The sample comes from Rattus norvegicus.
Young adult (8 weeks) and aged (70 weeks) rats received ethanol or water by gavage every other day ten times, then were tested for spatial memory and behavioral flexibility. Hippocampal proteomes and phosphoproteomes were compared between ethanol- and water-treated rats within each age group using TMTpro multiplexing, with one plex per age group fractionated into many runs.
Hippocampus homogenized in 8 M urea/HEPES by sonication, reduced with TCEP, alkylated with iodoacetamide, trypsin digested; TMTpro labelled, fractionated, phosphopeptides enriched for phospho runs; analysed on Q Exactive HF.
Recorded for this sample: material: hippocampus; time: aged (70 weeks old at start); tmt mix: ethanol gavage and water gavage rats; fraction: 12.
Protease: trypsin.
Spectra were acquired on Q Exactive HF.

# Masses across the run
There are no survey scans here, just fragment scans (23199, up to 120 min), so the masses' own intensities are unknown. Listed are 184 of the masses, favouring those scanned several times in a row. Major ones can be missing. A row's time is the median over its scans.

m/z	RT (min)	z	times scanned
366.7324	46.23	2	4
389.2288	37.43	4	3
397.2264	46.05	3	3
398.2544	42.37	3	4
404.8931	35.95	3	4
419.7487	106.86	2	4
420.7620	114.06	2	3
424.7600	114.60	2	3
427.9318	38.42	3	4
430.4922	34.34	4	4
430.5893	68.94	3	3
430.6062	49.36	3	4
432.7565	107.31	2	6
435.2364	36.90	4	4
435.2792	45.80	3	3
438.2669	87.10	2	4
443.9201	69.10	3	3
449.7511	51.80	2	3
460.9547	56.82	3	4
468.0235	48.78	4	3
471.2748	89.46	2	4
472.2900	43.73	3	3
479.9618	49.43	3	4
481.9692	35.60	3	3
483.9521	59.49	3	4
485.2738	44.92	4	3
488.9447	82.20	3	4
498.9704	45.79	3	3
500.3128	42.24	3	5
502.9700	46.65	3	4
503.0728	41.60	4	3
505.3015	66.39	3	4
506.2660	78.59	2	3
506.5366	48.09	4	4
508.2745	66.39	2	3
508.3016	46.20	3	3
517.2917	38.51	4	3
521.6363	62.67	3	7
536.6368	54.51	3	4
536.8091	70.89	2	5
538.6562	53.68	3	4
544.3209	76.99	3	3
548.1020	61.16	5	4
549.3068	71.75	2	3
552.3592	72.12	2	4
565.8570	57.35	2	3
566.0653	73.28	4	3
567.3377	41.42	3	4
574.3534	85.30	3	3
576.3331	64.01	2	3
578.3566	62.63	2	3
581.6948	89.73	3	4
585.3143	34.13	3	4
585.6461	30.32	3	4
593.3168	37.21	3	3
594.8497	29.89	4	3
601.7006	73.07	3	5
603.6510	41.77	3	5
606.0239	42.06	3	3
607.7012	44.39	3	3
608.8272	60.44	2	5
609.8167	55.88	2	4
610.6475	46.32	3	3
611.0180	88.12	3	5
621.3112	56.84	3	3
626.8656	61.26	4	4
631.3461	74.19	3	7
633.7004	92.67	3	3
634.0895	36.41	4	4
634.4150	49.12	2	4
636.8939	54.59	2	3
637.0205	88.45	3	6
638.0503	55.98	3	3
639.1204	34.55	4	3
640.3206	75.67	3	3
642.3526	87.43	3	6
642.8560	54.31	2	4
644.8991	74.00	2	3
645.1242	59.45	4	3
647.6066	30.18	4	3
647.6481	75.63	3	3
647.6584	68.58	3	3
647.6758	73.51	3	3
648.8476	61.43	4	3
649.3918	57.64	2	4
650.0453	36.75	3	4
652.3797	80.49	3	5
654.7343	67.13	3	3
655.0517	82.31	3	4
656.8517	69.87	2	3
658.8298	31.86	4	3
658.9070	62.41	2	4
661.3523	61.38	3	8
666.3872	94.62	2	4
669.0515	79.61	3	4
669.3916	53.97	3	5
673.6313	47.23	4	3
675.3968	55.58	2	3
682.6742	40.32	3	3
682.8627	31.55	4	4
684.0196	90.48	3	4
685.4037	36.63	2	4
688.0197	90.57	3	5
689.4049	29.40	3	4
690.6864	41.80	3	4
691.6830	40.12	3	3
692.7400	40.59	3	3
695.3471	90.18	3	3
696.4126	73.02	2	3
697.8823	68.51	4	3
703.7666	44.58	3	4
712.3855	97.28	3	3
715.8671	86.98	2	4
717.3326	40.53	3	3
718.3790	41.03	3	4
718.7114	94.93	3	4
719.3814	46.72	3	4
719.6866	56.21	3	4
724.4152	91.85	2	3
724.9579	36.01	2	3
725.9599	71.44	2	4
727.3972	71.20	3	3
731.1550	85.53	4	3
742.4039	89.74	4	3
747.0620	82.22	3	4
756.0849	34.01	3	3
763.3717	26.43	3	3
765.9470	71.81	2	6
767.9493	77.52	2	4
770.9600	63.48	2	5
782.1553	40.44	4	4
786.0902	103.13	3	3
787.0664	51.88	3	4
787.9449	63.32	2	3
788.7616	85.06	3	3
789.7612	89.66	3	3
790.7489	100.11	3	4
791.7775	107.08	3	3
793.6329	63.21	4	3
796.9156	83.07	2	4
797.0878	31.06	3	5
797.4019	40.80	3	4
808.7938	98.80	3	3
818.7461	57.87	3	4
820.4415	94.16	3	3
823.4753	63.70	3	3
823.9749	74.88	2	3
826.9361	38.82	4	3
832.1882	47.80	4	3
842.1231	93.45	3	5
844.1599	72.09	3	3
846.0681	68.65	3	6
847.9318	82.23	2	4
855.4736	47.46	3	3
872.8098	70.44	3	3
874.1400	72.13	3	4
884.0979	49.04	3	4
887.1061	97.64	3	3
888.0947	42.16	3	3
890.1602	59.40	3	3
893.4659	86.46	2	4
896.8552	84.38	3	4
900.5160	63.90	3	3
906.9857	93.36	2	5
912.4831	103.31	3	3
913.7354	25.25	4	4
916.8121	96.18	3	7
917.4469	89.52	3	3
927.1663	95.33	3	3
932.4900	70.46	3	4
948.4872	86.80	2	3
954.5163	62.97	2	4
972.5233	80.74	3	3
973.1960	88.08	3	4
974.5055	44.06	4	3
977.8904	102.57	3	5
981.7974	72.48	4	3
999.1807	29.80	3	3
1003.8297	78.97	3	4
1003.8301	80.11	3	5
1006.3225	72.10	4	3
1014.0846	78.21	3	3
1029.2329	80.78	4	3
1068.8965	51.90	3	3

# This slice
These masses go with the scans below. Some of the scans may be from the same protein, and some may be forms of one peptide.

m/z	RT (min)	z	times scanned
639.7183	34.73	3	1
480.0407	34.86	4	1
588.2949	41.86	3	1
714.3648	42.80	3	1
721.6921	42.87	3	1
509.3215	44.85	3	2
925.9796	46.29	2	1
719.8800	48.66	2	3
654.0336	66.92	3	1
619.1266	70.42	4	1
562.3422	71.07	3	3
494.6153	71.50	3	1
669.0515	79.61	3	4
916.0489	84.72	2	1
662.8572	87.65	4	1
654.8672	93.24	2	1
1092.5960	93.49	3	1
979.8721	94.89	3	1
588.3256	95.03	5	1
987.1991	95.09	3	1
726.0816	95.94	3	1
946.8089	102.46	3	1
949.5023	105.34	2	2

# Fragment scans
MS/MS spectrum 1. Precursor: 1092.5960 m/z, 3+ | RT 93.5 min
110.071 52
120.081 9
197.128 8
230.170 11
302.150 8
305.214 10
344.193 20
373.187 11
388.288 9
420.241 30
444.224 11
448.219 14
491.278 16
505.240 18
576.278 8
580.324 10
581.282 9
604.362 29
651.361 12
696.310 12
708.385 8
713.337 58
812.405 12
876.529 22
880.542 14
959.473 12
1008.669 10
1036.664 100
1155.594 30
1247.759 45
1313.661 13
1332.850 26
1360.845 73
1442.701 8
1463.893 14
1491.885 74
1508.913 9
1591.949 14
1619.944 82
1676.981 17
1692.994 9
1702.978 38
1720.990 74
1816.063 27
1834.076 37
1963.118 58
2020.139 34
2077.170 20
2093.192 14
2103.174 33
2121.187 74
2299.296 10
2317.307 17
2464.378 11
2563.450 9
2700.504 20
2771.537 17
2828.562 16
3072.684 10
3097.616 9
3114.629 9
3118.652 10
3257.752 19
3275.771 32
Fragment annotation: 448.219 [y4], 505.240 [y5 +G], 576.278 [y6 +A], 713.337 [y7 +H], 812.405 [y8 +V], 959.473 [y9 +F], 1155.594 [y11 +PV], 1313.661 [y13 +GT], 1442.701 [y14 +E], 420.241 [b1 +[+304.2071]-D], 491.278 [b2 +A], 604.362 [b3 +I], 1036.664 [b4 +K[+304.2071]], 1247.759 [b6 +PN], 1360.845 [b7 +L], 1491.885 [b8 +M], 1619.944 [b9 +Q], 1720.990 [b10 +T], 1834.076 [b11 +L], 1963.118 [b12 +E], 2020.139 [b13 +G], 2121.187 [b14 +T], 2317.307 [b16 +PV], 2464.378 [b17 +F], 2563.450 [b18 +V], 2700.504 [b19 +H], 2771.537 [b20 +A], 2828.562 [b21 +G], 3072.684 [b23 +PF], 696.310 [y7-NH3], 1702.978 [b10-H2O], 1816.063 [b11-H2O], 2103.174 [b14-H2O], 2299.296 [b16-H2O], 1008.669 [a4], 1332.850 [a7], 1463.893 [a8], 1591.949 [a9], 1692.994 [a10], 2093.192 [a14], 3275.771 [precursor], 197.128 [internal PV], 302.150 [internal GPF], 373.187 [internal AGPF], 580.324 [internal PVFVH], 651.361 [internal PVFVHA], 110.071 [Imm-H], 120.081 [Imm-F], 305.214 [intact tag]
Putative peptide: [+304.2071]-DAIK[+304.2071]PNLMQTLEGTPVFVHAGPFAN (confidence 99%)

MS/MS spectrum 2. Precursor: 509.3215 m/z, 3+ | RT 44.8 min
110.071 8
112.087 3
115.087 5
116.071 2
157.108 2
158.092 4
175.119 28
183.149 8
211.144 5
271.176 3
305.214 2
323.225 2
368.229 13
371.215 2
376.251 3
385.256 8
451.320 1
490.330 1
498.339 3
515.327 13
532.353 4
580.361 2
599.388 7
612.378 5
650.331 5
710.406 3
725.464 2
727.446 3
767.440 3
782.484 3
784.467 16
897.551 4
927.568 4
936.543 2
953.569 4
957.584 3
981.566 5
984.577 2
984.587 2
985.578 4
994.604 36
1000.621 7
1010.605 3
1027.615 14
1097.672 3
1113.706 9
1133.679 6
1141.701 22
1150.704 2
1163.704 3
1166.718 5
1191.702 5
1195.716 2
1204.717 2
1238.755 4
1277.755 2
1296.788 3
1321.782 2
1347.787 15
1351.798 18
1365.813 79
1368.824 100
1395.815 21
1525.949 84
Fragment annotation: 175.119 [y1 +R], 385.256 [y3 +PL], 498.339 [y4 +L], 599.388 [y5 +T], 727.446 [y6 +Q], 784.467 [y7 +G], 897.551 [y8 +L], 994.604 [y9 +P], 1150.704 [y10 +R], 376.251 [b1 +[+304.2071]-A], 532.353 [b2 +R], 927.568 [b6], 1141.701 [b8 +TL], 1238.755 [b9 +P], 157.108 [y1-H2O], 158.092 [y1-NH3], 271.176 [y2-NH3], 368.229 [y3-NH3], 767.440 [y7-NH3], 1133.679 [y10-NH3], 515.327 [b2-NH3], 612.378 [b3-NH3], 725.464 [b4-NH3], 782.484 [b5-NH3], 1010.605 [b7-H2O], 1113.706 [a8], 1525.949 [precursor], 112.087 [Imm-R-NH3], 305.214 [intact tag]
Putative peptide: [+304.2071]-ARPLGQTLPLR (confidence 99%)

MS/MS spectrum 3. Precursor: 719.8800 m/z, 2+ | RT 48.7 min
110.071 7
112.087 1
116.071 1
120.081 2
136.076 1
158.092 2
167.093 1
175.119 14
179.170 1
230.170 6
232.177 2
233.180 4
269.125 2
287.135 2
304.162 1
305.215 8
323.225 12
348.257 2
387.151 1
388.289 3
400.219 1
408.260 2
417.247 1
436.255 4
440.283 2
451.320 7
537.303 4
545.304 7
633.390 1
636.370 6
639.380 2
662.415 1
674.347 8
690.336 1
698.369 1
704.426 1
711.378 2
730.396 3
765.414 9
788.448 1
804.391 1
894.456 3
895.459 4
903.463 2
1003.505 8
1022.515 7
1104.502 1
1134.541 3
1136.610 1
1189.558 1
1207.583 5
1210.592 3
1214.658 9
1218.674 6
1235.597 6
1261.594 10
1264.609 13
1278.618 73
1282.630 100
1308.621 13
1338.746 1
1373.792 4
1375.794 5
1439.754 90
Fragment annotation: 175.119 [y1 +R], 304.162 [y2 +E], 417.247 [y3 +L], 545.304 [y4 +Q], 674.347 [y5 +E], 1003.505 [y8 +TVE], 436.255 [b1 +[+304.2071]-M], 537.303 [b2 +T], 636.370 [b3 +V], 765.414 [b4 +E], 894.456 [b5 +E], 1022.515 [b6 +Q], 158.092 [y1-NH3], 287.135 [y2-NH3], 400.219 [y3-NH3], 408.260 [a1], 112.087 [Imm-R-NH3], 305.215 [intact tag]
Putative peptide: [+304.2071]-MTVEEQLER (confidence 99%)

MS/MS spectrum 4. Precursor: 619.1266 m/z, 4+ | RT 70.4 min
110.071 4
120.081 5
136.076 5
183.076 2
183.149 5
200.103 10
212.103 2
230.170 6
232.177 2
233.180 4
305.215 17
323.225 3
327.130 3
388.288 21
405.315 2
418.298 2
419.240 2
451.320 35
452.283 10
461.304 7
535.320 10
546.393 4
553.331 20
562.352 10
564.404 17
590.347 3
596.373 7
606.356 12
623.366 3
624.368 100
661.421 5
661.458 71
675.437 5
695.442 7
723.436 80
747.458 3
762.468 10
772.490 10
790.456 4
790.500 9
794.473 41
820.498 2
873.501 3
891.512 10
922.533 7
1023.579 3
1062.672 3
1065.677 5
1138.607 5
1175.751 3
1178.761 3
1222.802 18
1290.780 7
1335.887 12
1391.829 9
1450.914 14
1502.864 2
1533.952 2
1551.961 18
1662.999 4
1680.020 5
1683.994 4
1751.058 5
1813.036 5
Fragment annotation: 451.320 [y1 +K[+304.2071]], 564.404 [y2 +L], 661.458 [y3 +P], 790.500 [y4 +E], 1222.802 [y5 +K[+304.2071]], 1335.887 [y6 +L], 1450.914 [y7 +D], 1551.961 [y8 +T], 1680.020 [y9 +Q], 1751.058 [y10 +A], 452.283 [b1 +[+304.2071]-F], 553.331 [b2 +T], 624.368 [b3 +A], 723.436 [b4 +V], 794.473 [b5 +A], 922.533 [b6 +Q], 1023.579 [b7 +T], 1138.607 [b8 +D], 1683.994 [b10 +LK[+304.2071]], 1813.036 [b11 +E], 546.393 [y2-H2O], 772.490 [y4-H2O], 1533.952 [y8-H2O], 1662.999 [y9-NH3], 535.320 [b2-H2O], 606.356 [b3-H2O], 596.373 [a3], 695.442 [a4], 200.103 [internal AQ], 562.352 [internal K[+304.2071]E], 661.421 [internal DLK[+304.2071]], 675.437 [internal LK[+304.2071]E], 762.468 [internal TDLK[+304.2071]], 120.081 [Imm-F], 305.215 [intact tag]
Putative peptide: [+304.2071]-FTAVAQTDLK[+304.2071]EPLK[+304.2071] (confidence 99%)

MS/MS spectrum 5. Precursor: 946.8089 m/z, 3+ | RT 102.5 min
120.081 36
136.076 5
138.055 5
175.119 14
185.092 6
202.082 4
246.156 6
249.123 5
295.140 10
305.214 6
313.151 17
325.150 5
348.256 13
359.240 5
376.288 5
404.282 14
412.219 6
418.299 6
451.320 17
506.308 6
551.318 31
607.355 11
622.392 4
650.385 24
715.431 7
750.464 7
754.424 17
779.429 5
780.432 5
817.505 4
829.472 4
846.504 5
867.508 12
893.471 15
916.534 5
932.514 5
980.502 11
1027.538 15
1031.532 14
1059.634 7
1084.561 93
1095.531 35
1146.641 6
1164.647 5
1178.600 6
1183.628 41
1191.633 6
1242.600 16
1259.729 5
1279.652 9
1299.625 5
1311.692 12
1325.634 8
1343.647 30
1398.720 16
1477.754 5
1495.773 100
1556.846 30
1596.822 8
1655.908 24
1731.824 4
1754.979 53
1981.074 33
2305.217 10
Fragment annotation: 175.119 [y1 +R], 246.156 [y2 +A], 359.240 [y3 +L], 506.308 [y4 +F], 607.355 [y5 +T], 754.424 [y6 +F], 867.508 [y7 +L], 1027.538 [y8 +C[+57.0215]], 1084.561 [y9 +G], 1183.628 [y10 +V], 1311.692 [y11 +Q], 1398.720 [y12 +S], 1495.773 [y13 +P], 1596.822 [y14 +T], 404.282 [b1 +[+304.2071]-V], 551.318 [b2 +M[+15.9949]], 650.385 [b3 +V], 779.429 [b4 +E], 893.471 [b5 +N], 980.502 [b6 +S], 1095.531 [b7 +D], 1242.600 [b8 +F], 1343.647 [b9 +T], 1477.754 [y13-H2O], 715.431 [b4-CH4SO], 829.472 [b5-CH4SO], 1031.532 [b7-CH4SO], 1178.600 [b8-CH4SO], 1279.652 [b9-CH4SO], 1325.634 [b9-H2O], 376.288 [a1], 622.392 [a3], 185.092 [internal PS], 202.082 [internal NS], 249.123 [internal FT], 295.140 [internal PSQ-H2O], 313.151 [internal PSQ], 412.219 [internal PSQV], 120.081 [Imm-F], 305.214 [intact tag], 780.432 [b4 M+1]
Putative peptide: [+304.2071]-VM[+15.9949]VENSDFTPSQVGC[+57.0215]LFTFLAR (confidence 99%)

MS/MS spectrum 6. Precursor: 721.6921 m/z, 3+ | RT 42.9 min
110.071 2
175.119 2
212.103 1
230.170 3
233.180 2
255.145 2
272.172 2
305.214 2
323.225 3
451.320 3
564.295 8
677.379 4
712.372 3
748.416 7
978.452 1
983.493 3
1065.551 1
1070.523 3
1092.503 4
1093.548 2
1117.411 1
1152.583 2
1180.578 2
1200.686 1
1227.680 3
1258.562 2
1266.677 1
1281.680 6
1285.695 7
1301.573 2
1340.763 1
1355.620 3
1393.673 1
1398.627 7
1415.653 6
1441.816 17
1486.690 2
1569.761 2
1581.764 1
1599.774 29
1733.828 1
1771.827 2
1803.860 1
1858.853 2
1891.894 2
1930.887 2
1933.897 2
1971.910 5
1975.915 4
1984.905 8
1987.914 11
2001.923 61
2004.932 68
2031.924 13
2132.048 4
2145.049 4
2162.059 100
Fragment annotation: 175.119 [y1 +R], 272.172 [y2 +P], 712.372 [y7], 983.493 [y10 +PSS], 1070.523 [y11 +S], 1415.653 [y14 +PPE[+21.9819]], 1486.690 [y15 +A], 1599.774 [y16 +L], 1771.827 [y18 +GD], 564.295 [b3 +[+304.2071]-SGD], 677.379 [b4 +L], 748.416 [b5 +A], 1093.548 [b8 +PPE[+21.9819]], 1180.578 [b9 +S], 1733.828 [b15], 1891.894 [b17 +AS], 255.145 [y2-NH3], 1301.573 [y13-NH3], 1398.627 [y14-NH3], 1581.764 [y16-H2O], 1971.910 [b18-NH3], 1065.551 [a8], 1152.583 [a9], 305.214 [intact tag]
Putative peptide: [+304.2071]-SGDLAPPESPSSPGQASPR and a sodium ion in place of a proton (+21.982 Da), position not fixed by the fragments (confidence 90%)

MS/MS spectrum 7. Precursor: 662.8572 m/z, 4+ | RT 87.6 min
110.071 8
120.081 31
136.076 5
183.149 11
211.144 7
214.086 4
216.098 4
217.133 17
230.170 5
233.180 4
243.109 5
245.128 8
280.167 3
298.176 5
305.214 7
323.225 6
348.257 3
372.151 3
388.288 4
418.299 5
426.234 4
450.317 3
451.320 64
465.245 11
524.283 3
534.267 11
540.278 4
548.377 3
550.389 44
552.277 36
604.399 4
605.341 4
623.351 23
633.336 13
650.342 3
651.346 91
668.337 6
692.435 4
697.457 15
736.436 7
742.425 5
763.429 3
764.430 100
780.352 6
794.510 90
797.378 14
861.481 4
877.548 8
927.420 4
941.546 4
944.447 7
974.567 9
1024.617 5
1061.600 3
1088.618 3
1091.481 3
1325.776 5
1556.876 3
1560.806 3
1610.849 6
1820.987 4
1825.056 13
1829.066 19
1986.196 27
Fragment annotation: 451.320 [y1 +K[+304.2071]], 550.389 [y2 +V], 697.457 [y3 +F], 794.510 [y4 +P], 941.546 [y5 +M[+15.9949]], 1088.618 [y6 +F], 465.245 [b1 +[+304.2071]-C[+57.0215]], 552.277 [b2 +S], 651.346 [b3 +V], 764.430 [b4 +L], 861.481 [b5 +P], 974.567 [b6 +L], 1061.600 [b7 +S], 1560.806 [b11], 877.548 [y5-CH4SO], 1024.617 [y6-CH4SO], 1610.849 [y11-CH4SO], 1820.987 [y13-CH4SO], 534.267 [b2-H2O], 633.336 [b3-H2O], 524.283 [a2], 623.351 [a3], 736.436 [a4], 183.149 [internal LP-CO], 211.144 [internal LP], 216.098 [internal SQ], 217.133 [internal PF-CO], 243.109 [internal QN], 245.128 [internal PF], 280.167 [internal PLS-H2O], 298.176 [internal PLS], 372.151 [internal NQE], 426.234 [internal PLSQ], 540.278 [internal PLSQN], 668.337 [internal PLSQNQ], 120.081 [Imm-F], 305.214 [intact tag]
Putative peptide: [+304.2071]-C[+57.0215]SVLPLSQNQEFM[+15.9949]PFVK[+304.2071] (confidence 99%)

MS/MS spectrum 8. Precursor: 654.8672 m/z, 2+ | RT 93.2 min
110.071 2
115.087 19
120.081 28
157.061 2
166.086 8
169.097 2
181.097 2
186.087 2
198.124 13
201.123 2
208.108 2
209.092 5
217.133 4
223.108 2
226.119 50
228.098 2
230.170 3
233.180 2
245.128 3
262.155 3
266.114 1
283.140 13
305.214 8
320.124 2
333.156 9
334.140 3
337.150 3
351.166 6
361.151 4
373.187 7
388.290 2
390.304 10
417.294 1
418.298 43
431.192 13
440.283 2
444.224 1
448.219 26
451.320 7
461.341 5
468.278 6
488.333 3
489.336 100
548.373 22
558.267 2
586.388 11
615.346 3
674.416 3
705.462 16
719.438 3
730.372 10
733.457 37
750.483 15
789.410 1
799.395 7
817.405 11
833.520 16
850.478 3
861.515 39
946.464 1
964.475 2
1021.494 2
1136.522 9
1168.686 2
Fragment annotation: 166.086 [y1 +F], 223.108 [y2 +G], 351.166 [y3 +Q], 448.219 [y4 +P], 418.298 [b1 +[+304.2071]-L], 489.336 [b2 +A], 586.388 [b3 +P], 733.457 [b4 +F], 861.515 [b5 +Q], 333.156 [y3-H2O], 334.140 [y3-NH3], 431.192 [y4-NH3], 390.304 [a1], 461.341 [a2], 705.462 [a4], 833.520 [a5], 169.097 [internal AP], 186.087 [internal QG], 198.124 [internal QP-CO], 217.133 [internal PF-CO], 226.119 [internal QP], 245.128 [internal PF], 283.140 [internal PQG], 373.187 [internal PFQ], 444.224 [internal APFQ], 120.081 [Imm-F], 305.214 [intact tag]
Putative peptide: [+304.2071]-LAPFQPQGF (confidence 99%)

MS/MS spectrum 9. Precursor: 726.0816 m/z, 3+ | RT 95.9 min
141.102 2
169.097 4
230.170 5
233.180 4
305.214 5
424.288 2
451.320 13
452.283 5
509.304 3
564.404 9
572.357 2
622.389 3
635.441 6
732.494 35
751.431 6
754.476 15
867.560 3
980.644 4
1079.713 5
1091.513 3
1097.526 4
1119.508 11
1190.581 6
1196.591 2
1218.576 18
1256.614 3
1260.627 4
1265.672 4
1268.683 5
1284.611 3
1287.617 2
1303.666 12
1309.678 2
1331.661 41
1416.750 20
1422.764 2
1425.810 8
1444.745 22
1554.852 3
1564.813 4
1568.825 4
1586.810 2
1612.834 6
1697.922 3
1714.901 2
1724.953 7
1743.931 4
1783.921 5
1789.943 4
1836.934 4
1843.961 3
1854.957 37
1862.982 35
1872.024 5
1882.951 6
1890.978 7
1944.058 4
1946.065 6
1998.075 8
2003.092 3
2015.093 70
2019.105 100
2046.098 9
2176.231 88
Fragment annotation: none made
Putative peptide: unidentified

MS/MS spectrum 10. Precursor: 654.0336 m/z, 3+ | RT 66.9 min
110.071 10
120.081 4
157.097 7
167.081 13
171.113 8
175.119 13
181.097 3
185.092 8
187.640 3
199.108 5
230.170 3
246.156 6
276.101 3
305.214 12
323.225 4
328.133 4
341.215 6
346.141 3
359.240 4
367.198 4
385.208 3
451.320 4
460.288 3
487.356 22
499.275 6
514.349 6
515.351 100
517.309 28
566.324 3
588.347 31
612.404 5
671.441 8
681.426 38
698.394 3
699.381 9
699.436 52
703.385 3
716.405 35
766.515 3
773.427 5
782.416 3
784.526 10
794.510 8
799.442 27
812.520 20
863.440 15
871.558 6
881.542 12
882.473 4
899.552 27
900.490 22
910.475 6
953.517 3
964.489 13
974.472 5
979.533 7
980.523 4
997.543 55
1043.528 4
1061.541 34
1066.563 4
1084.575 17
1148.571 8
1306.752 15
Fragment annotation: 175.119 [y1 +R], 246.156 [y2 +A], 359.240 [y3 +I], 460.288 [y4 +T], 517.309 [y5 +G], 588.347 [y6 +A], 716.405 [y7 +Q], 863.440 [y8 +M[+15.9949]], 964.489 [y9 +T], 1061.541 [y10 +P], 1148.571 [y11 +S], 515.351 [b2 +[+304.2071]-PL], 612.404 [b3 +P], 699.436 [b4 +S], 812.520 [b5 +L], 899.552 [b6 +S], 698.394 [y7-H2O], 699.381 [y7-NH3], 799.442 [y8-CH4SO], 900.490 [y9-CH4SO], 997.543 [y10-CH4SO], 1043.528 [y10-H2O], 1084.575 [y11-CH4SO], 681.426 [b4-H2O], 794.510 [b5-H2O], 881.542 [b6-H2O], 487.356 [a2], 671.441 [a4], 784.526 [a5], 871.558 [a6], 157.097 [internal PS-CO], 167.081 [internal PS-H2O], 171.113 [internal PT-CO], 181.097 [internal PT-H2O], 185.092 [internal PS], 199.108 [internal PT], 276.101 [internal M[+15.9949]Q], 328.133 [internal PTM[+15.9949]-H2O], 346.141 [internal PTM[+15.9949]], 385.208 [internal PSLS], 305.214 [intact tag]
Putative peptide: [+304.2071]-PLPSLSPTM[+15.9949]QAGTIAR (confidence 99%)

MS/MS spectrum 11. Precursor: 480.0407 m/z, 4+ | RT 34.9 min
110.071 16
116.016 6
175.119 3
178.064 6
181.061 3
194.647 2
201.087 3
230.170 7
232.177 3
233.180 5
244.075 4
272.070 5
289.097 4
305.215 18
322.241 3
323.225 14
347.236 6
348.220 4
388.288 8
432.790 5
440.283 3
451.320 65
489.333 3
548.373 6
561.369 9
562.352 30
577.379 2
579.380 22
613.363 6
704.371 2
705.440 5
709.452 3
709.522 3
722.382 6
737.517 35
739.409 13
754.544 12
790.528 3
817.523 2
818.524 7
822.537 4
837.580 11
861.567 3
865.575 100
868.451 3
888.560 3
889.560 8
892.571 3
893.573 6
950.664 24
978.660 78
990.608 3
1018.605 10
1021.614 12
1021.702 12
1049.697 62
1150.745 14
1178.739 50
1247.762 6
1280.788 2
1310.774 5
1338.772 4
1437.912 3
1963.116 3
Fragment annotation: 451.320 [y1 +K[+304.2071]], 579.380 [y2 +Q], 739.409 [y3 +C[+57.0215]], 868.451 [y4 +E], 737.517 [b1 +[+304.2071]-K[+304.2071]], 865.575 [b2 +Q], 978.660 [b3 +L], 1049.697 [b4 +A], 1178.739 [b5 +E], 1338.772 [b6 +C[+57.0215]], 561.369 [y2-H2O], 562.352 [y2-NH3], 722.382 [y3-NH3], 709.522 [a1], 837.580 [a2], 950.664 [a3], 1021.702 [a4], 1150.745 [a5], 1310.774 [a6], 201.087 [internal AE], 289.097 [internal C[+57.0215]Q], 305.215 [intact tag]
Putative peptide: [+304.2071]-K[+304.2071]QLAEC[+57.0215]QK[+304.2071] (confidence 99%)

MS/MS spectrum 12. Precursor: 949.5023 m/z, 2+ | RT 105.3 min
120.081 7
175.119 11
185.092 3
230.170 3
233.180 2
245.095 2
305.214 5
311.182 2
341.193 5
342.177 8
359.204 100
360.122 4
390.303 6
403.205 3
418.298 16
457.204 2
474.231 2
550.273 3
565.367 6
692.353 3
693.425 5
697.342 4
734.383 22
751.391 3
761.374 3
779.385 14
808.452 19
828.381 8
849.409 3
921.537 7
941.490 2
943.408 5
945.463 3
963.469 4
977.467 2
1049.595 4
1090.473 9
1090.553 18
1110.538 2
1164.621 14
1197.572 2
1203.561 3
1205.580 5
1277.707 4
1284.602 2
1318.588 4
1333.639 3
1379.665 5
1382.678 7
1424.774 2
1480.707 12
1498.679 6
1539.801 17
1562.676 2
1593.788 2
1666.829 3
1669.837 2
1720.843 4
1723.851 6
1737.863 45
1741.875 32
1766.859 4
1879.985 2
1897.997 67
Fragment annotation: 175.119 [y1 +R], 359.204 [y3 +PS], 474.231 [y4 +D], 734.383 [y6 +LF], 849.409 [y7 +D], 977.467 [y8 +Q], 1090.553 [y9 +L], 1205.580 [y10 +D], 1333.639 [y11 +Q], 1480.707 [y12 +F], 418.298 [b1 +[+304.2071]-L], 565.367 [b2 +F], 693.425 [b3 +Q], 808.452 [b4 +D], 921.537 [b5 +L], 1049.595 [b6 +Q], 1164.621 [b7 +D], 1277.707 [b8 +L], 1424.774 [b9 +F], 1539.801 [b10 +D], 341.193 [y3-H2O], 342.177 [y3-NH3], 457.204 [y4-NH3], 390.303 [a1], 1897.997 [precursor], 185.092 [internal PS], 120.081 [Imm-F], 305.214 [intact tag]
Putative peptide: [+304.2071]-LFQDLQDLFDPSR (confidence 99%)

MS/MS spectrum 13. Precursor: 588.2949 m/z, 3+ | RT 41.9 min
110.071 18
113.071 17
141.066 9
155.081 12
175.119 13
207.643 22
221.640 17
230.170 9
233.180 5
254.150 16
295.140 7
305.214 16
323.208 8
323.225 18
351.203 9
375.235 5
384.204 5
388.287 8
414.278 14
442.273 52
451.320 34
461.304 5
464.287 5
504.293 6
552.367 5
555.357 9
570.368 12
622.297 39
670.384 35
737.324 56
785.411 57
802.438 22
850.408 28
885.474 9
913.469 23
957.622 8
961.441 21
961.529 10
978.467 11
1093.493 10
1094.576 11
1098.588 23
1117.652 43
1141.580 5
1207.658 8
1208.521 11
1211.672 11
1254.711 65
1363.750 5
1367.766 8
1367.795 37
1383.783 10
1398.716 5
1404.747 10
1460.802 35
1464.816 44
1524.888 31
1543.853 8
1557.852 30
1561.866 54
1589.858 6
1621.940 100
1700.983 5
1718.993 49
Fragment annotation: 175.119 [y1 +R], 375.235 [y3 +SL], 622.297 [y5 +C[+57.0215]S], 737.324 [y6 +D], 850.408 [y7 +L], 978.467 [y8 +Q], 1093.493 [y9 +D], 1208.521 [y10 +D], 442.273 [b1 +[+304.2071]-H], 221.640 [b1^2], 555.357 [b2 +L], 670.384 [b3 +D], 785.411 [b4 +D], 913.469 [b5 +Q], 1141.580 [b7 +LD], 961.441 [y8-NH3], 384.204 [b4-H2O^2], 414.278 [a1], 885.474 [a5], 110.071 [Imm-H], 305.214 [intact tag]
Putative peptide: [+304.2071]-HLDDQLDC[+57.0215]SSLR (confidence 99%)

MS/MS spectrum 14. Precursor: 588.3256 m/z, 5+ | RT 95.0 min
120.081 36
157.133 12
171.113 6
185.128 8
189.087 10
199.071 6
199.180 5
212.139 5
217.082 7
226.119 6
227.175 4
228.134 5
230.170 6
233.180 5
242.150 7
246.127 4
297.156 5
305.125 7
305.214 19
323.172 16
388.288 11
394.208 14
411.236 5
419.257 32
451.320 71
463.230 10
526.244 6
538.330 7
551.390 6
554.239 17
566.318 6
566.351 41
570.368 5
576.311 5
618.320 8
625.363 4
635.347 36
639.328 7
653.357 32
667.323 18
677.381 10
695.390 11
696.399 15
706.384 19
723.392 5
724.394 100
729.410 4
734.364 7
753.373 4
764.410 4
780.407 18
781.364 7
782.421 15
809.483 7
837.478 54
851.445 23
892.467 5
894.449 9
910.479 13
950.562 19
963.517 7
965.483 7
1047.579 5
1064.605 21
Fragment annotation: 451.320 [y1 +K[+304.2071]], 566.351 [y2 +D], 695.390 [y3 +E], 782.421 [y4 +S], 910.479 [y6 +GA], 419.257 [b1 +[+304.2071]-N], 653.357 [b3 +FS], 724.394 [b4 +A], 837.478 [b5 +I], 950.562 [b6 +I], 1064.605 [b7 +N], 677.381 [y3-H2O], 764.410 [y4-H2O], 892.467 [y6-H2O], 635.347 [b3-H2O], 706.384 [b4-H2O], 1047.579 [b7-NH3], 538.330 [a2], 625.363 [a3], 696.399 [a4], 809.483 [a5], 157.133 [internal AI-CO], 171.113 [internal IG], 185.128 [internal AI], 189.087 [internal SE-CO], 199.071 [internal SE-H2O], 199.180 [internal II-CO], 217.082 [internal SE], 226.119 [internal PQ], 227.175 [internal II], 228.134 [internal IN], 242.150 [internal AIG], 297.156 [internal PQA], 323.172 [internal PPQ], 394.208 [internal PPQA], 554.239 [internal PPQAC[+57.0215]], 667.323 [internal PPQAC[+57.0215]I], 120.081 [Imm-F], 305.214 [intact tag]
Putative peptide: [+304.2071]-NFSAIINPPQAC[+57.0215]ILAIGASEDK[+304.2071] (confidence 99%)

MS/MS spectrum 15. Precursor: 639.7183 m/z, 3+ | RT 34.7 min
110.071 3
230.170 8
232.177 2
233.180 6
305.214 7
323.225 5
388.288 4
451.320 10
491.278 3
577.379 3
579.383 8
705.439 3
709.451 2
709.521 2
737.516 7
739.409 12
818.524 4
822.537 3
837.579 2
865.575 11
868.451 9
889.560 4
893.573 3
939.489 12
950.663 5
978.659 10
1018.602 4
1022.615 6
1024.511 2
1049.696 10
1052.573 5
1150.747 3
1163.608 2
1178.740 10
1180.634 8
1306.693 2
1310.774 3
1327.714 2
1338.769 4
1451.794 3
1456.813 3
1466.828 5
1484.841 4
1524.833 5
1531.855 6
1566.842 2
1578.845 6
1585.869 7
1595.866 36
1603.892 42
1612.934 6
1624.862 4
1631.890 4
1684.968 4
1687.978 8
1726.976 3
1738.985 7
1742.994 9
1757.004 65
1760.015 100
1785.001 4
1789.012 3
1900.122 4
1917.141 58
Same neutral mass as scan 11, in a different charge state and at about the same time. Shared peaks include scan 11's b3, b4, b5, b6, y1, y2, y3 and y4.
Fragment annotation: 451.320 [y1 +K[+304.2071]], 579.383 [y2 +Q], 739.409 [y3 +C[+57.0215]], 868.451 [y4 +E], 939.489 [y5 +A], 1052.573 [y6 +L], 1180.634 [y7 +Q], 737.516 [b1 +[+304.2071]-K[+304.2071]], 865.575 [b2 +Q], 978.659 [b3 +L], 1049.696 [b4 +A], 1178.740 [b5 +E], 1338.769 [b6 +C[+57.0215]], 1466.828 [b7 +Q], 1163.608 [y7-NH3], 709.521 [a1], 837.579 [a2], 950.663 [a3], 1150.747 [a5], 1310.774 [a6], 1917.141 [precursor], 305.214 [intact tag]
Putative peptide: [+304.2071]-K[+304.2071]QLAEC[+57.0215]QK[+304.2071] (confidence 99%)

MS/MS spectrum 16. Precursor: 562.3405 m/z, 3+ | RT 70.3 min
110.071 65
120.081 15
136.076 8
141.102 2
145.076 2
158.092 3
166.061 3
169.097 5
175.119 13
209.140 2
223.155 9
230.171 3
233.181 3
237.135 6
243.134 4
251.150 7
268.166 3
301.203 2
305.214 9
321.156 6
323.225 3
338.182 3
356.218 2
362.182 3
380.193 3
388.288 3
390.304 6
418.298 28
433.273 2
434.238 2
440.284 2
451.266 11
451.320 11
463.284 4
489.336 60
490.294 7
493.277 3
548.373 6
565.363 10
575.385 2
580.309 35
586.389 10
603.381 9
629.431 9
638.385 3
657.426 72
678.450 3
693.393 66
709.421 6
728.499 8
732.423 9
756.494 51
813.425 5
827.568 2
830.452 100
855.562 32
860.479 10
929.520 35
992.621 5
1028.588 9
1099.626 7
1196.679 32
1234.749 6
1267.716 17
Fragment annotation: 175.119 [y1 +R], 338.182 [y2 +Y], 451.266 [y3 +L], 580.309 [y4 +E], 693.393 [y5 +I], 830.452 [y6 +H], 929.520 [y7 +V], 1028.588 [y8 +V], 1099.626 [y9 +A], 1196.679 [y10 +P], 1267.716 [y11 +A], 418.298 [b1 +[+304.2071]-I], 489.336 [b2 +A], 586.389 [b3 +P], 657.426 [b4 +A], 756.494 [b5 +V], 855.562 [b6 +V], 992.621 [b7 +H], 1234.749 [b9 +IE], 158.092 [y1-NH3], 321.156 [y2-NH3], 434.238 [y3-NH3], 813.425 [y6-NH3], 390.304 [a1], 629.431 [a4], 728.499 [a5], 827.568 [a6], 141.102 [internal AP-CO], 169.097 [internal AP], 209.140 [internal VH-CO], 223.155 [internal HI-CO], 237.135 [internal VH], 243.134 [internal IE], 251.150 [internal HI], 268.166 [internal PAV], 356.218 [internal IEL], 362.182 [internal HIE-H2O], 380.193 [internal HIE], 493.277 [internal HIEL], 110.071 [Imm-H], 136.076 [Imm-Y], 305.214 [intact tag]
Putative peptide: [+304.2071]-IAPAVVHIELYR (confidence 99%)

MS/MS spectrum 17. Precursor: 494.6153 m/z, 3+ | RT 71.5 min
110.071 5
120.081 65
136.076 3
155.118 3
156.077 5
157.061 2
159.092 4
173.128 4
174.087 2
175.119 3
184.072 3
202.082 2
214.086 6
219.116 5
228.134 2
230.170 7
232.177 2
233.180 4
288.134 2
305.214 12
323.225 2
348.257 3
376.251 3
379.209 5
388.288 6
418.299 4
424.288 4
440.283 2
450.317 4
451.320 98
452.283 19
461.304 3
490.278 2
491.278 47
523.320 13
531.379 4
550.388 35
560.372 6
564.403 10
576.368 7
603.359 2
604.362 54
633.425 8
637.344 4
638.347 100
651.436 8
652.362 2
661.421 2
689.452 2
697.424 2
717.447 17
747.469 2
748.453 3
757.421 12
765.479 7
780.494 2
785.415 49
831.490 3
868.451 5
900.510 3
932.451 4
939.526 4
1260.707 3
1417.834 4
Fragment annotation: 451.320 [y1 +K[+304.2071]], 550.388 [y2 +V], 697.424 [y3 +M[+15.9949]], 452.283 [b1 +[+304.2071]-F], 523.320 [b2 +A], 638.347 [b3 +D], 785.415 [b4 +F], 932.451 [b5 +M[+15.9949]], 633.425 [y3-CH4SO], 780.494 [y4-CH4SO], 868.451 [b5-CH4SO], 424.288 [a1], 757.421 [a4], 120.081 [Imm-F], 305.214 [intact tag]
Putative peptide: [+304.2071]-FADFM[+15.9949]VK[+304.2071] (confidence 99%)

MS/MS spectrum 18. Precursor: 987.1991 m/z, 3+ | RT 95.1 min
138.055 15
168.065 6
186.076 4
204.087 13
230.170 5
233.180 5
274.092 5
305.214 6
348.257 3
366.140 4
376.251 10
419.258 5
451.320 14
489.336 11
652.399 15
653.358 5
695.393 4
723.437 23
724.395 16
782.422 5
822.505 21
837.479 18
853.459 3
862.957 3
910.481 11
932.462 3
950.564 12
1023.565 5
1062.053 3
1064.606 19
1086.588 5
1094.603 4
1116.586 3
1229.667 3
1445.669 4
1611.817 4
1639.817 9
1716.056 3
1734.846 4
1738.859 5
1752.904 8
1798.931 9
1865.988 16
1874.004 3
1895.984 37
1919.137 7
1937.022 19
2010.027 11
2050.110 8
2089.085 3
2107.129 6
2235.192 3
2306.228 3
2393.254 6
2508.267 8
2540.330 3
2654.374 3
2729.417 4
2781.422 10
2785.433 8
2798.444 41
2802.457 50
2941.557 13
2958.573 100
Fragment annotation: none made
Putative peptide: none found

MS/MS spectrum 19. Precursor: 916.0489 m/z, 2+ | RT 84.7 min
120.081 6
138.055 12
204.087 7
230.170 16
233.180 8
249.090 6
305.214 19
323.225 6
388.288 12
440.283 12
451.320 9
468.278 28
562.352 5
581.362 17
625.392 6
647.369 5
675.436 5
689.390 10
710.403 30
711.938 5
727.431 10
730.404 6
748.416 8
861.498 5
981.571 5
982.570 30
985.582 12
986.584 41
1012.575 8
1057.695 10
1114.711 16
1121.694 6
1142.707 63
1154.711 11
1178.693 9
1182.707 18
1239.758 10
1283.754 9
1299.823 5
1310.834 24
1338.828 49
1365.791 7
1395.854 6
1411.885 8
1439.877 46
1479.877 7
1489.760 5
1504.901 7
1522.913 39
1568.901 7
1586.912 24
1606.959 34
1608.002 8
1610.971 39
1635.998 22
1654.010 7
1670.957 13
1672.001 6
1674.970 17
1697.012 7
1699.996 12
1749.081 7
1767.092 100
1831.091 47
Fragment annotation: 689.390 [y6], 1121.694 [y7 +K[+304.2071]], 468.278 [b1 +[+304.2071]-Y], 581.362 [b2 +L], 710.403 [b3 +E], 1142.707 [b4 +K[+304.2071]], 1239.758 [b5 +P], 1338.828 [b6 +V], 1439.877 [b7 +T], 1586.912 [b8 +M[+15.9949]], 1699.996 [b9 +L], 625.392 [y6-CH4SO], 1057.695 [y7-CH4SO], 1299.823 [y9-CH4SO], 1522.913 [b8-CH4SO], 1568.901 [b8-H2O], 1635.998 [b9-CH4SO], 440.283 [a1], 1114.711 [a4], 1310.834 [a6], 1411.885 [a7], 1672.001 [a9], 1831.091 [precursor], 675.436 [internal LEK[+304.2071]], 305.214 [intact tag]
Putative peptide: [+304.2071]-YLEK[+304.2071]PVTM[+15.9949]LL (confidence 99%)

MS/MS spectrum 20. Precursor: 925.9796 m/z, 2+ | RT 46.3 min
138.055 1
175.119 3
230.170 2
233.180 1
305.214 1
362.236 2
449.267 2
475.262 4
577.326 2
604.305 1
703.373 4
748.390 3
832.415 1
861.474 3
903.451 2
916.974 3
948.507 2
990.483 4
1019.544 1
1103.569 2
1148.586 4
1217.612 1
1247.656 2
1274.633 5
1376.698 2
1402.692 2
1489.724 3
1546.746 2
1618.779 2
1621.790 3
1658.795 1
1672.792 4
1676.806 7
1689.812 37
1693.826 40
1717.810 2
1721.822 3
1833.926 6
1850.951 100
Fragment annotation: 175.119 [y1 +R], 475.262 [y4 +QAT], 604.305 [y5 +E], 703.373 [y6 +V], 832.415 [y7 +E], 903.451 [y8 +A], 990.483 [y9 +S], 1103.569 [y10 +L], 1217.612 [y11 +N], 1274.633 [y12 +G], 1402.692 [y13 +Q], 1489.724 [y14 +S], 362.236 [b1 +[+304.2071]-G], 449.267 [b2 +S], 577.326 [b3 +Q], 748.390 [b5 +GN], 861.474 [b6 +L], 948.507 [b7 +S], 1019.544 [b8 +A], 1148.586 [b9 +E], 1247.656 [b10 +V], 1376.698 [b11 +E], 916.974 [precursor-H2O^2], 1850.951 [precursor], 305.214 [intact tag]
Putative peptide: [+304.2071]-GSQGNLSAEVEQATR (confidence 99%)

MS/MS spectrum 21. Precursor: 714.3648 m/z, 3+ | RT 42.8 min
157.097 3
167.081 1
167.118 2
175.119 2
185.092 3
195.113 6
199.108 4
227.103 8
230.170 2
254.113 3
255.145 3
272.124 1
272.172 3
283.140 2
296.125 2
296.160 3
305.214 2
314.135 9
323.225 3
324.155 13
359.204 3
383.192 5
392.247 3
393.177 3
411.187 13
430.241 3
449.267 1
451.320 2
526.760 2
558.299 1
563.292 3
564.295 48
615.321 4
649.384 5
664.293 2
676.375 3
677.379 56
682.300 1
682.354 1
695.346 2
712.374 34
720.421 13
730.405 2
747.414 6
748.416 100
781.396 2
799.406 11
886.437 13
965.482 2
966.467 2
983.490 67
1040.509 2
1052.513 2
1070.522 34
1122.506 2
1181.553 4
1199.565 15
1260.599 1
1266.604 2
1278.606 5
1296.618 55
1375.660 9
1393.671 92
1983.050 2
Relative to scan 6, the neutral mass is about 21.98 Da lighter. Shared peaks include that scan's b3, b4, b5, y1, y2, y7, y10 and y11. Shifted by that mass: scan 6's y14 to 1393.671.
Fragment annotation: 175.119 [y1 +R], 272.172 [y2 +P], 359.204 [y3 +S], 430.241 [y4 +A], 558.299 [y5 +Q], 615.321 [y6 +G], 712.374 [y7 +P], 799.406 [y8 +S], 886.437 [y9 +S], 983.490 [y10 +P], 1070.522 [y11 +S], 1199.565 [y12 +E], 1296.618 [y13 +P], 1393.671 [y14 +P], 392.247 [b1 +[+304.2071]-S], 449.267 [b2 +G], 564.295 [b3 +D], 677.379 [b4 +L], 748.416 [b5 +A], 255.145 [y2-NH3], 695.346 [y7-NH3], 781.396 [y8-H2O], 965.482 [y10-H2O], 966.467 [y10-NH3], 1052.513 [y11-H2O], 526.760 [y11-H2O^2], 1181.553 [y12-H2O], 1278.606 [y13-H2O], 1375.660 [y14-H2O], 730.405 [b5-H2O], 649.384 [a4], 720.421 [a5], 157.097 [internal SP-CO], 167.081 [internal SP-H2O], 167.118 [internal PP-CO], 185.092 [internal SP], 195.113 [internal PP], 199.108 [internal PE-CO], 227.103 [internal PE], 254.113 [internal SPS-H2O], 272.124 [internal SPS], 283.140 [internal PGQ], 296.125 [internal PES-H2O], 314.135 [internal PES], 324.155 [internal PPE], 411.187 [internal PPES], 305.214 [intact tag]
Putative peptide: [+304.2071]-SGDLAPPESPSSPGQASPR (confidence 99%)

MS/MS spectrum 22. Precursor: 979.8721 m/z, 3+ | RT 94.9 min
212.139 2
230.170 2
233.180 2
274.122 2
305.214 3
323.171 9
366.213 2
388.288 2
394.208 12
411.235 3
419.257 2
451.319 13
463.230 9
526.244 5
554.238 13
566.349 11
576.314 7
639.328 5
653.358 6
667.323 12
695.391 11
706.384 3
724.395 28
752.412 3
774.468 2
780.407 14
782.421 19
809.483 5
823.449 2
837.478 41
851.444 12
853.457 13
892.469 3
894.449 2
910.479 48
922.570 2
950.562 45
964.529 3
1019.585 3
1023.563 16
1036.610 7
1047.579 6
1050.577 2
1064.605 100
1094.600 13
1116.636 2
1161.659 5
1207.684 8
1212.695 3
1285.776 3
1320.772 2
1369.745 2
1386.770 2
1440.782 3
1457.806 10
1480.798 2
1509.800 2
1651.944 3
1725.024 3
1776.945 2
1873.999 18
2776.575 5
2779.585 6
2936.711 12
Same neutral mass as scan 14, in a different charge state and at about the same time. Shared peaks include scan 14's b5, b6, b7, y1, y2, y3, y4 and y6.
Fragment annotation: 451.319 [y1 +K[+304.2071]], 566.349 [y2 +D], 695.391 [y3 +E], 782.421 [y4 +S], 853.457 [y5 +A], 910.479 [y6 +G], 1023.563 [y7 +I], 1094.600 [y8 +A], 1207.684 [y9 +L], 1320.772 [y10 +I], 1480.798 [y11 +C[+57.0215]], 1776.945 [y14 +PQA], 1873.999 [y15 +P], 419.257 [b1 +[+304.2071]-N], 653.358 [b3 +FS], 724.395 [b4 +A], 837.478 [b5 +I], 950.562 [b6 +I], 1064.605 [b7 +N], 1161.659 [b8 +P], 1386.770 [b10 +PQ], 1457.806 [b11 +A], 892.469 [y6-H2O], 706.384 [b4-H2O], 1047.579 [b7-NH3], 1369.745 [b10-NH3], 1440.782 [b11-NH3], 809.483 [a5], 922.570 [a6], 1036.610 [a7], 274.122 [internal C[+57.0215]I], 323.171 [internal PPQ], 394.208 [internal PPQA], 554.238 [internal PPQAC[+57.0215]], 667.323 [internal PPQAC[+57.0215]I], 305.214 [intact tag]
Putative peptide: [+304.2071]-NFSAIINPPQAC[+57.0215]ILAIGASEDK[+304.2071] (confidence 99%)

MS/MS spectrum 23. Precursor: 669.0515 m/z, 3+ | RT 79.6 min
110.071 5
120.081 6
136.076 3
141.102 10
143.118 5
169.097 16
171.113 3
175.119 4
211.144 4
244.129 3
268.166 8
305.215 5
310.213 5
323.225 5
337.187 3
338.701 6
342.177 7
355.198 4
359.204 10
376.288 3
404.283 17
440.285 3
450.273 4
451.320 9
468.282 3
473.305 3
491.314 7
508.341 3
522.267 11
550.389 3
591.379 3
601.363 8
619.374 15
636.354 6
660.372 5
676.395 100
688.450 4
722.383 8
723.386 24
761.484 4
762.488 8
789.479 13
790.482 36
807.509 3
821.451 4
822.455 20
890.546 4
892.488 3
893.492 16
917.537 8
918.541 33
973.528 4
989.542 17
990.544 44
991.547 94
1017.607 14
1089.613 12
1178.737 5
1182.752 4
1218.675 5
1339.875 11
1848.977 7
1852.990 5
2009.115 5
Fragment annotation: 175.119 [y1 +R], 359.204 [y3 +PS], 522.267 [y4 +Y], 722.383 [y6 +SL], 821.451 [y7 +V], 892.488 [y8 +A], 989.542 [y9 +P], 404.283 [b1 +[+304.2071]-V], 491.314 [b2 +S], 619.374 [b3 +Q], 676.395 [b4 +G], 789.479 [b5 +L], 917.537 [b6 +Q], 342.177 [y3-NH3], 473.305 [b2-H2O], 601.363 [b3-H2O], 376.288 [a1], 591.379 [a3], 761.484 [a5], 268.166 [internal VPA], 355.198 [internal PAVS], 468.282 [internal PAVSL], 136.076 [Imm-Y], 305.215 [intact tag]
Putative peptide: [+304.2071]-VSQGLQVPAVSLYPSR (confidence 99%)

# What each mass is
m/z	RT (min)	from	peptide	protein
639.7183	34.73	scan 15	[+304.2071]-K[+304.2071]QLAEC[+57.0215]QK[+304.2071]	Trappc10
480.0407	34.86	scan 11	[+304.2071]-K[+304.2071]QLAEC[+57.0215]QK[+304.2071]	Trappc10
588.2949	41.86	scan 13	[+304.2071]-HLDDQLDC[+57.0215]SSLR	Trappc10
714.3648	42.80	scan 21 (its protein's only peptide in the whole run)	[+304.2071]-SGDLAPPESPSSPGQASPR	Spata2L (rests on one peptide)
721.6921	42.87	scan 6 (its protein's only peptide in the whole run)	[+304.2071]-SGDLAPPESPSSPGQASPR with a sodium ion in place of a proton (+21.982 Da); the site is not settled	Spata2L (rests on one peptide)
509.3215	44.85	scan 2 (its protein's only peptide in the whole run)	[+304.2071]-ARPLGQTLPLR	Eml1 (rests on one peptide)
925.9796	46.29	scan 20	[+304.2071]-GSQGNLSAEVEQATR	Atp6v1g2
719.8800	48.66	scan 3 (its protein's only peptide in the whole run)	[+304.2071]-MTVEEQLER	Plekha5 (rests on one peptide)
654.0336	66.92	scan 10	[+304.2071]-PLPSLSPTM[+15.9949]QAGTIAR	Dlat
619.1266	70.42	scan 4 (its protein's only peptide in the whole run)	[+304.2071]-FTAVAQTDLK[+304.2071]EPLK[+304.2071]	Serpine2 (rests on one peptide)
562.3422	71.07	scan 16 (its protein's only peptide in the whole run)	[+304.2071]-IAPAVVHIELYR	Htra1 (rests on one peptide)
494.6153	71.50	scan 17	[+304.2071]-FADFM[+15.9949]VK[+304.2071]	Gars1
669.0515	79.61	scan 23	[+304.2071]-VSQGLQVPAVSLYPSR	Rapgef2
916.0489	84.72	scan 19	[+304.2071]-YLEK[+304.2071]PVTM[+15.9949]LL	Dlat
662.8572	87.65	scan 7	[+304.2071]-C[+57.0215]SVLPLSQNQEFM[+15.9949]PFVK[+304.2071]	Gars1
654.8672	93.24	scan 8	[+304.2071]-LAPFQPQGF	Rapgef2
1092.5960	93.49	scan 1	[+304.2071]-DAIK[+304.2071]PNLMQTLEGTPVFVHAGPFAN	Mthfd1
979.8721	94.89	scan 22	[+304.2071]-NFSAIINPPQAC[+57.0215]ILAIGASEDK[+304.2071]	Dlat
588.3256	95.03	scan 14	[+304.2071]-NFSAIINPPQAC[+57.0215]ILAIGASEDK[+304.2071]	Dlat
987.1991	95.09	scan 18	not assigned	-
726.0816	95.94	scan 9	not assigned	-
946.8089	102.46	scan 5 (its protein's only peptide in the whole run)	[+304.2071]-VM[+15.9949]VENSDFTPSQVGC[+57.0215]LFTFLAR	Vps8 (rests on one peptide)
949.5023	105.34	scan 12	[+304.2071]-LFQDLQDLFDPSR	Rapgef2

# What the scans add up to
- Scans 7 and 17: 2 peptides of Glycine--tRNA ligase (Gars1, Q5I0G4). These scans cover residues 187-193 and 605-621 of its 728 residues.
- Scans 8, 12 and 23: 3 peptides of Rap guanine nucleotide exchange factor 2 (Rapgef2, F1M386). These scans cover residues 836-848, 1049-1064 and 1474-1482 of its 1496 residues.
- Scans 10, 14, 19 and 22: 3 peptides of Dihydrolipoyllysine-residue acetyltransferase component of pyruvate dehydrogenase complex, mitochondrial (Dlat, P08461). These scans cover residues 86-101, 560-581 and 623-632 of its 632 residues.
- Scans 11, 13 and 15: 2 peptides of Trafficking protein particle complex subunit 10 (Trappc10, F1MAQ4). These scans cover residues 523-530 and 1194-1205 of its 1259 residues.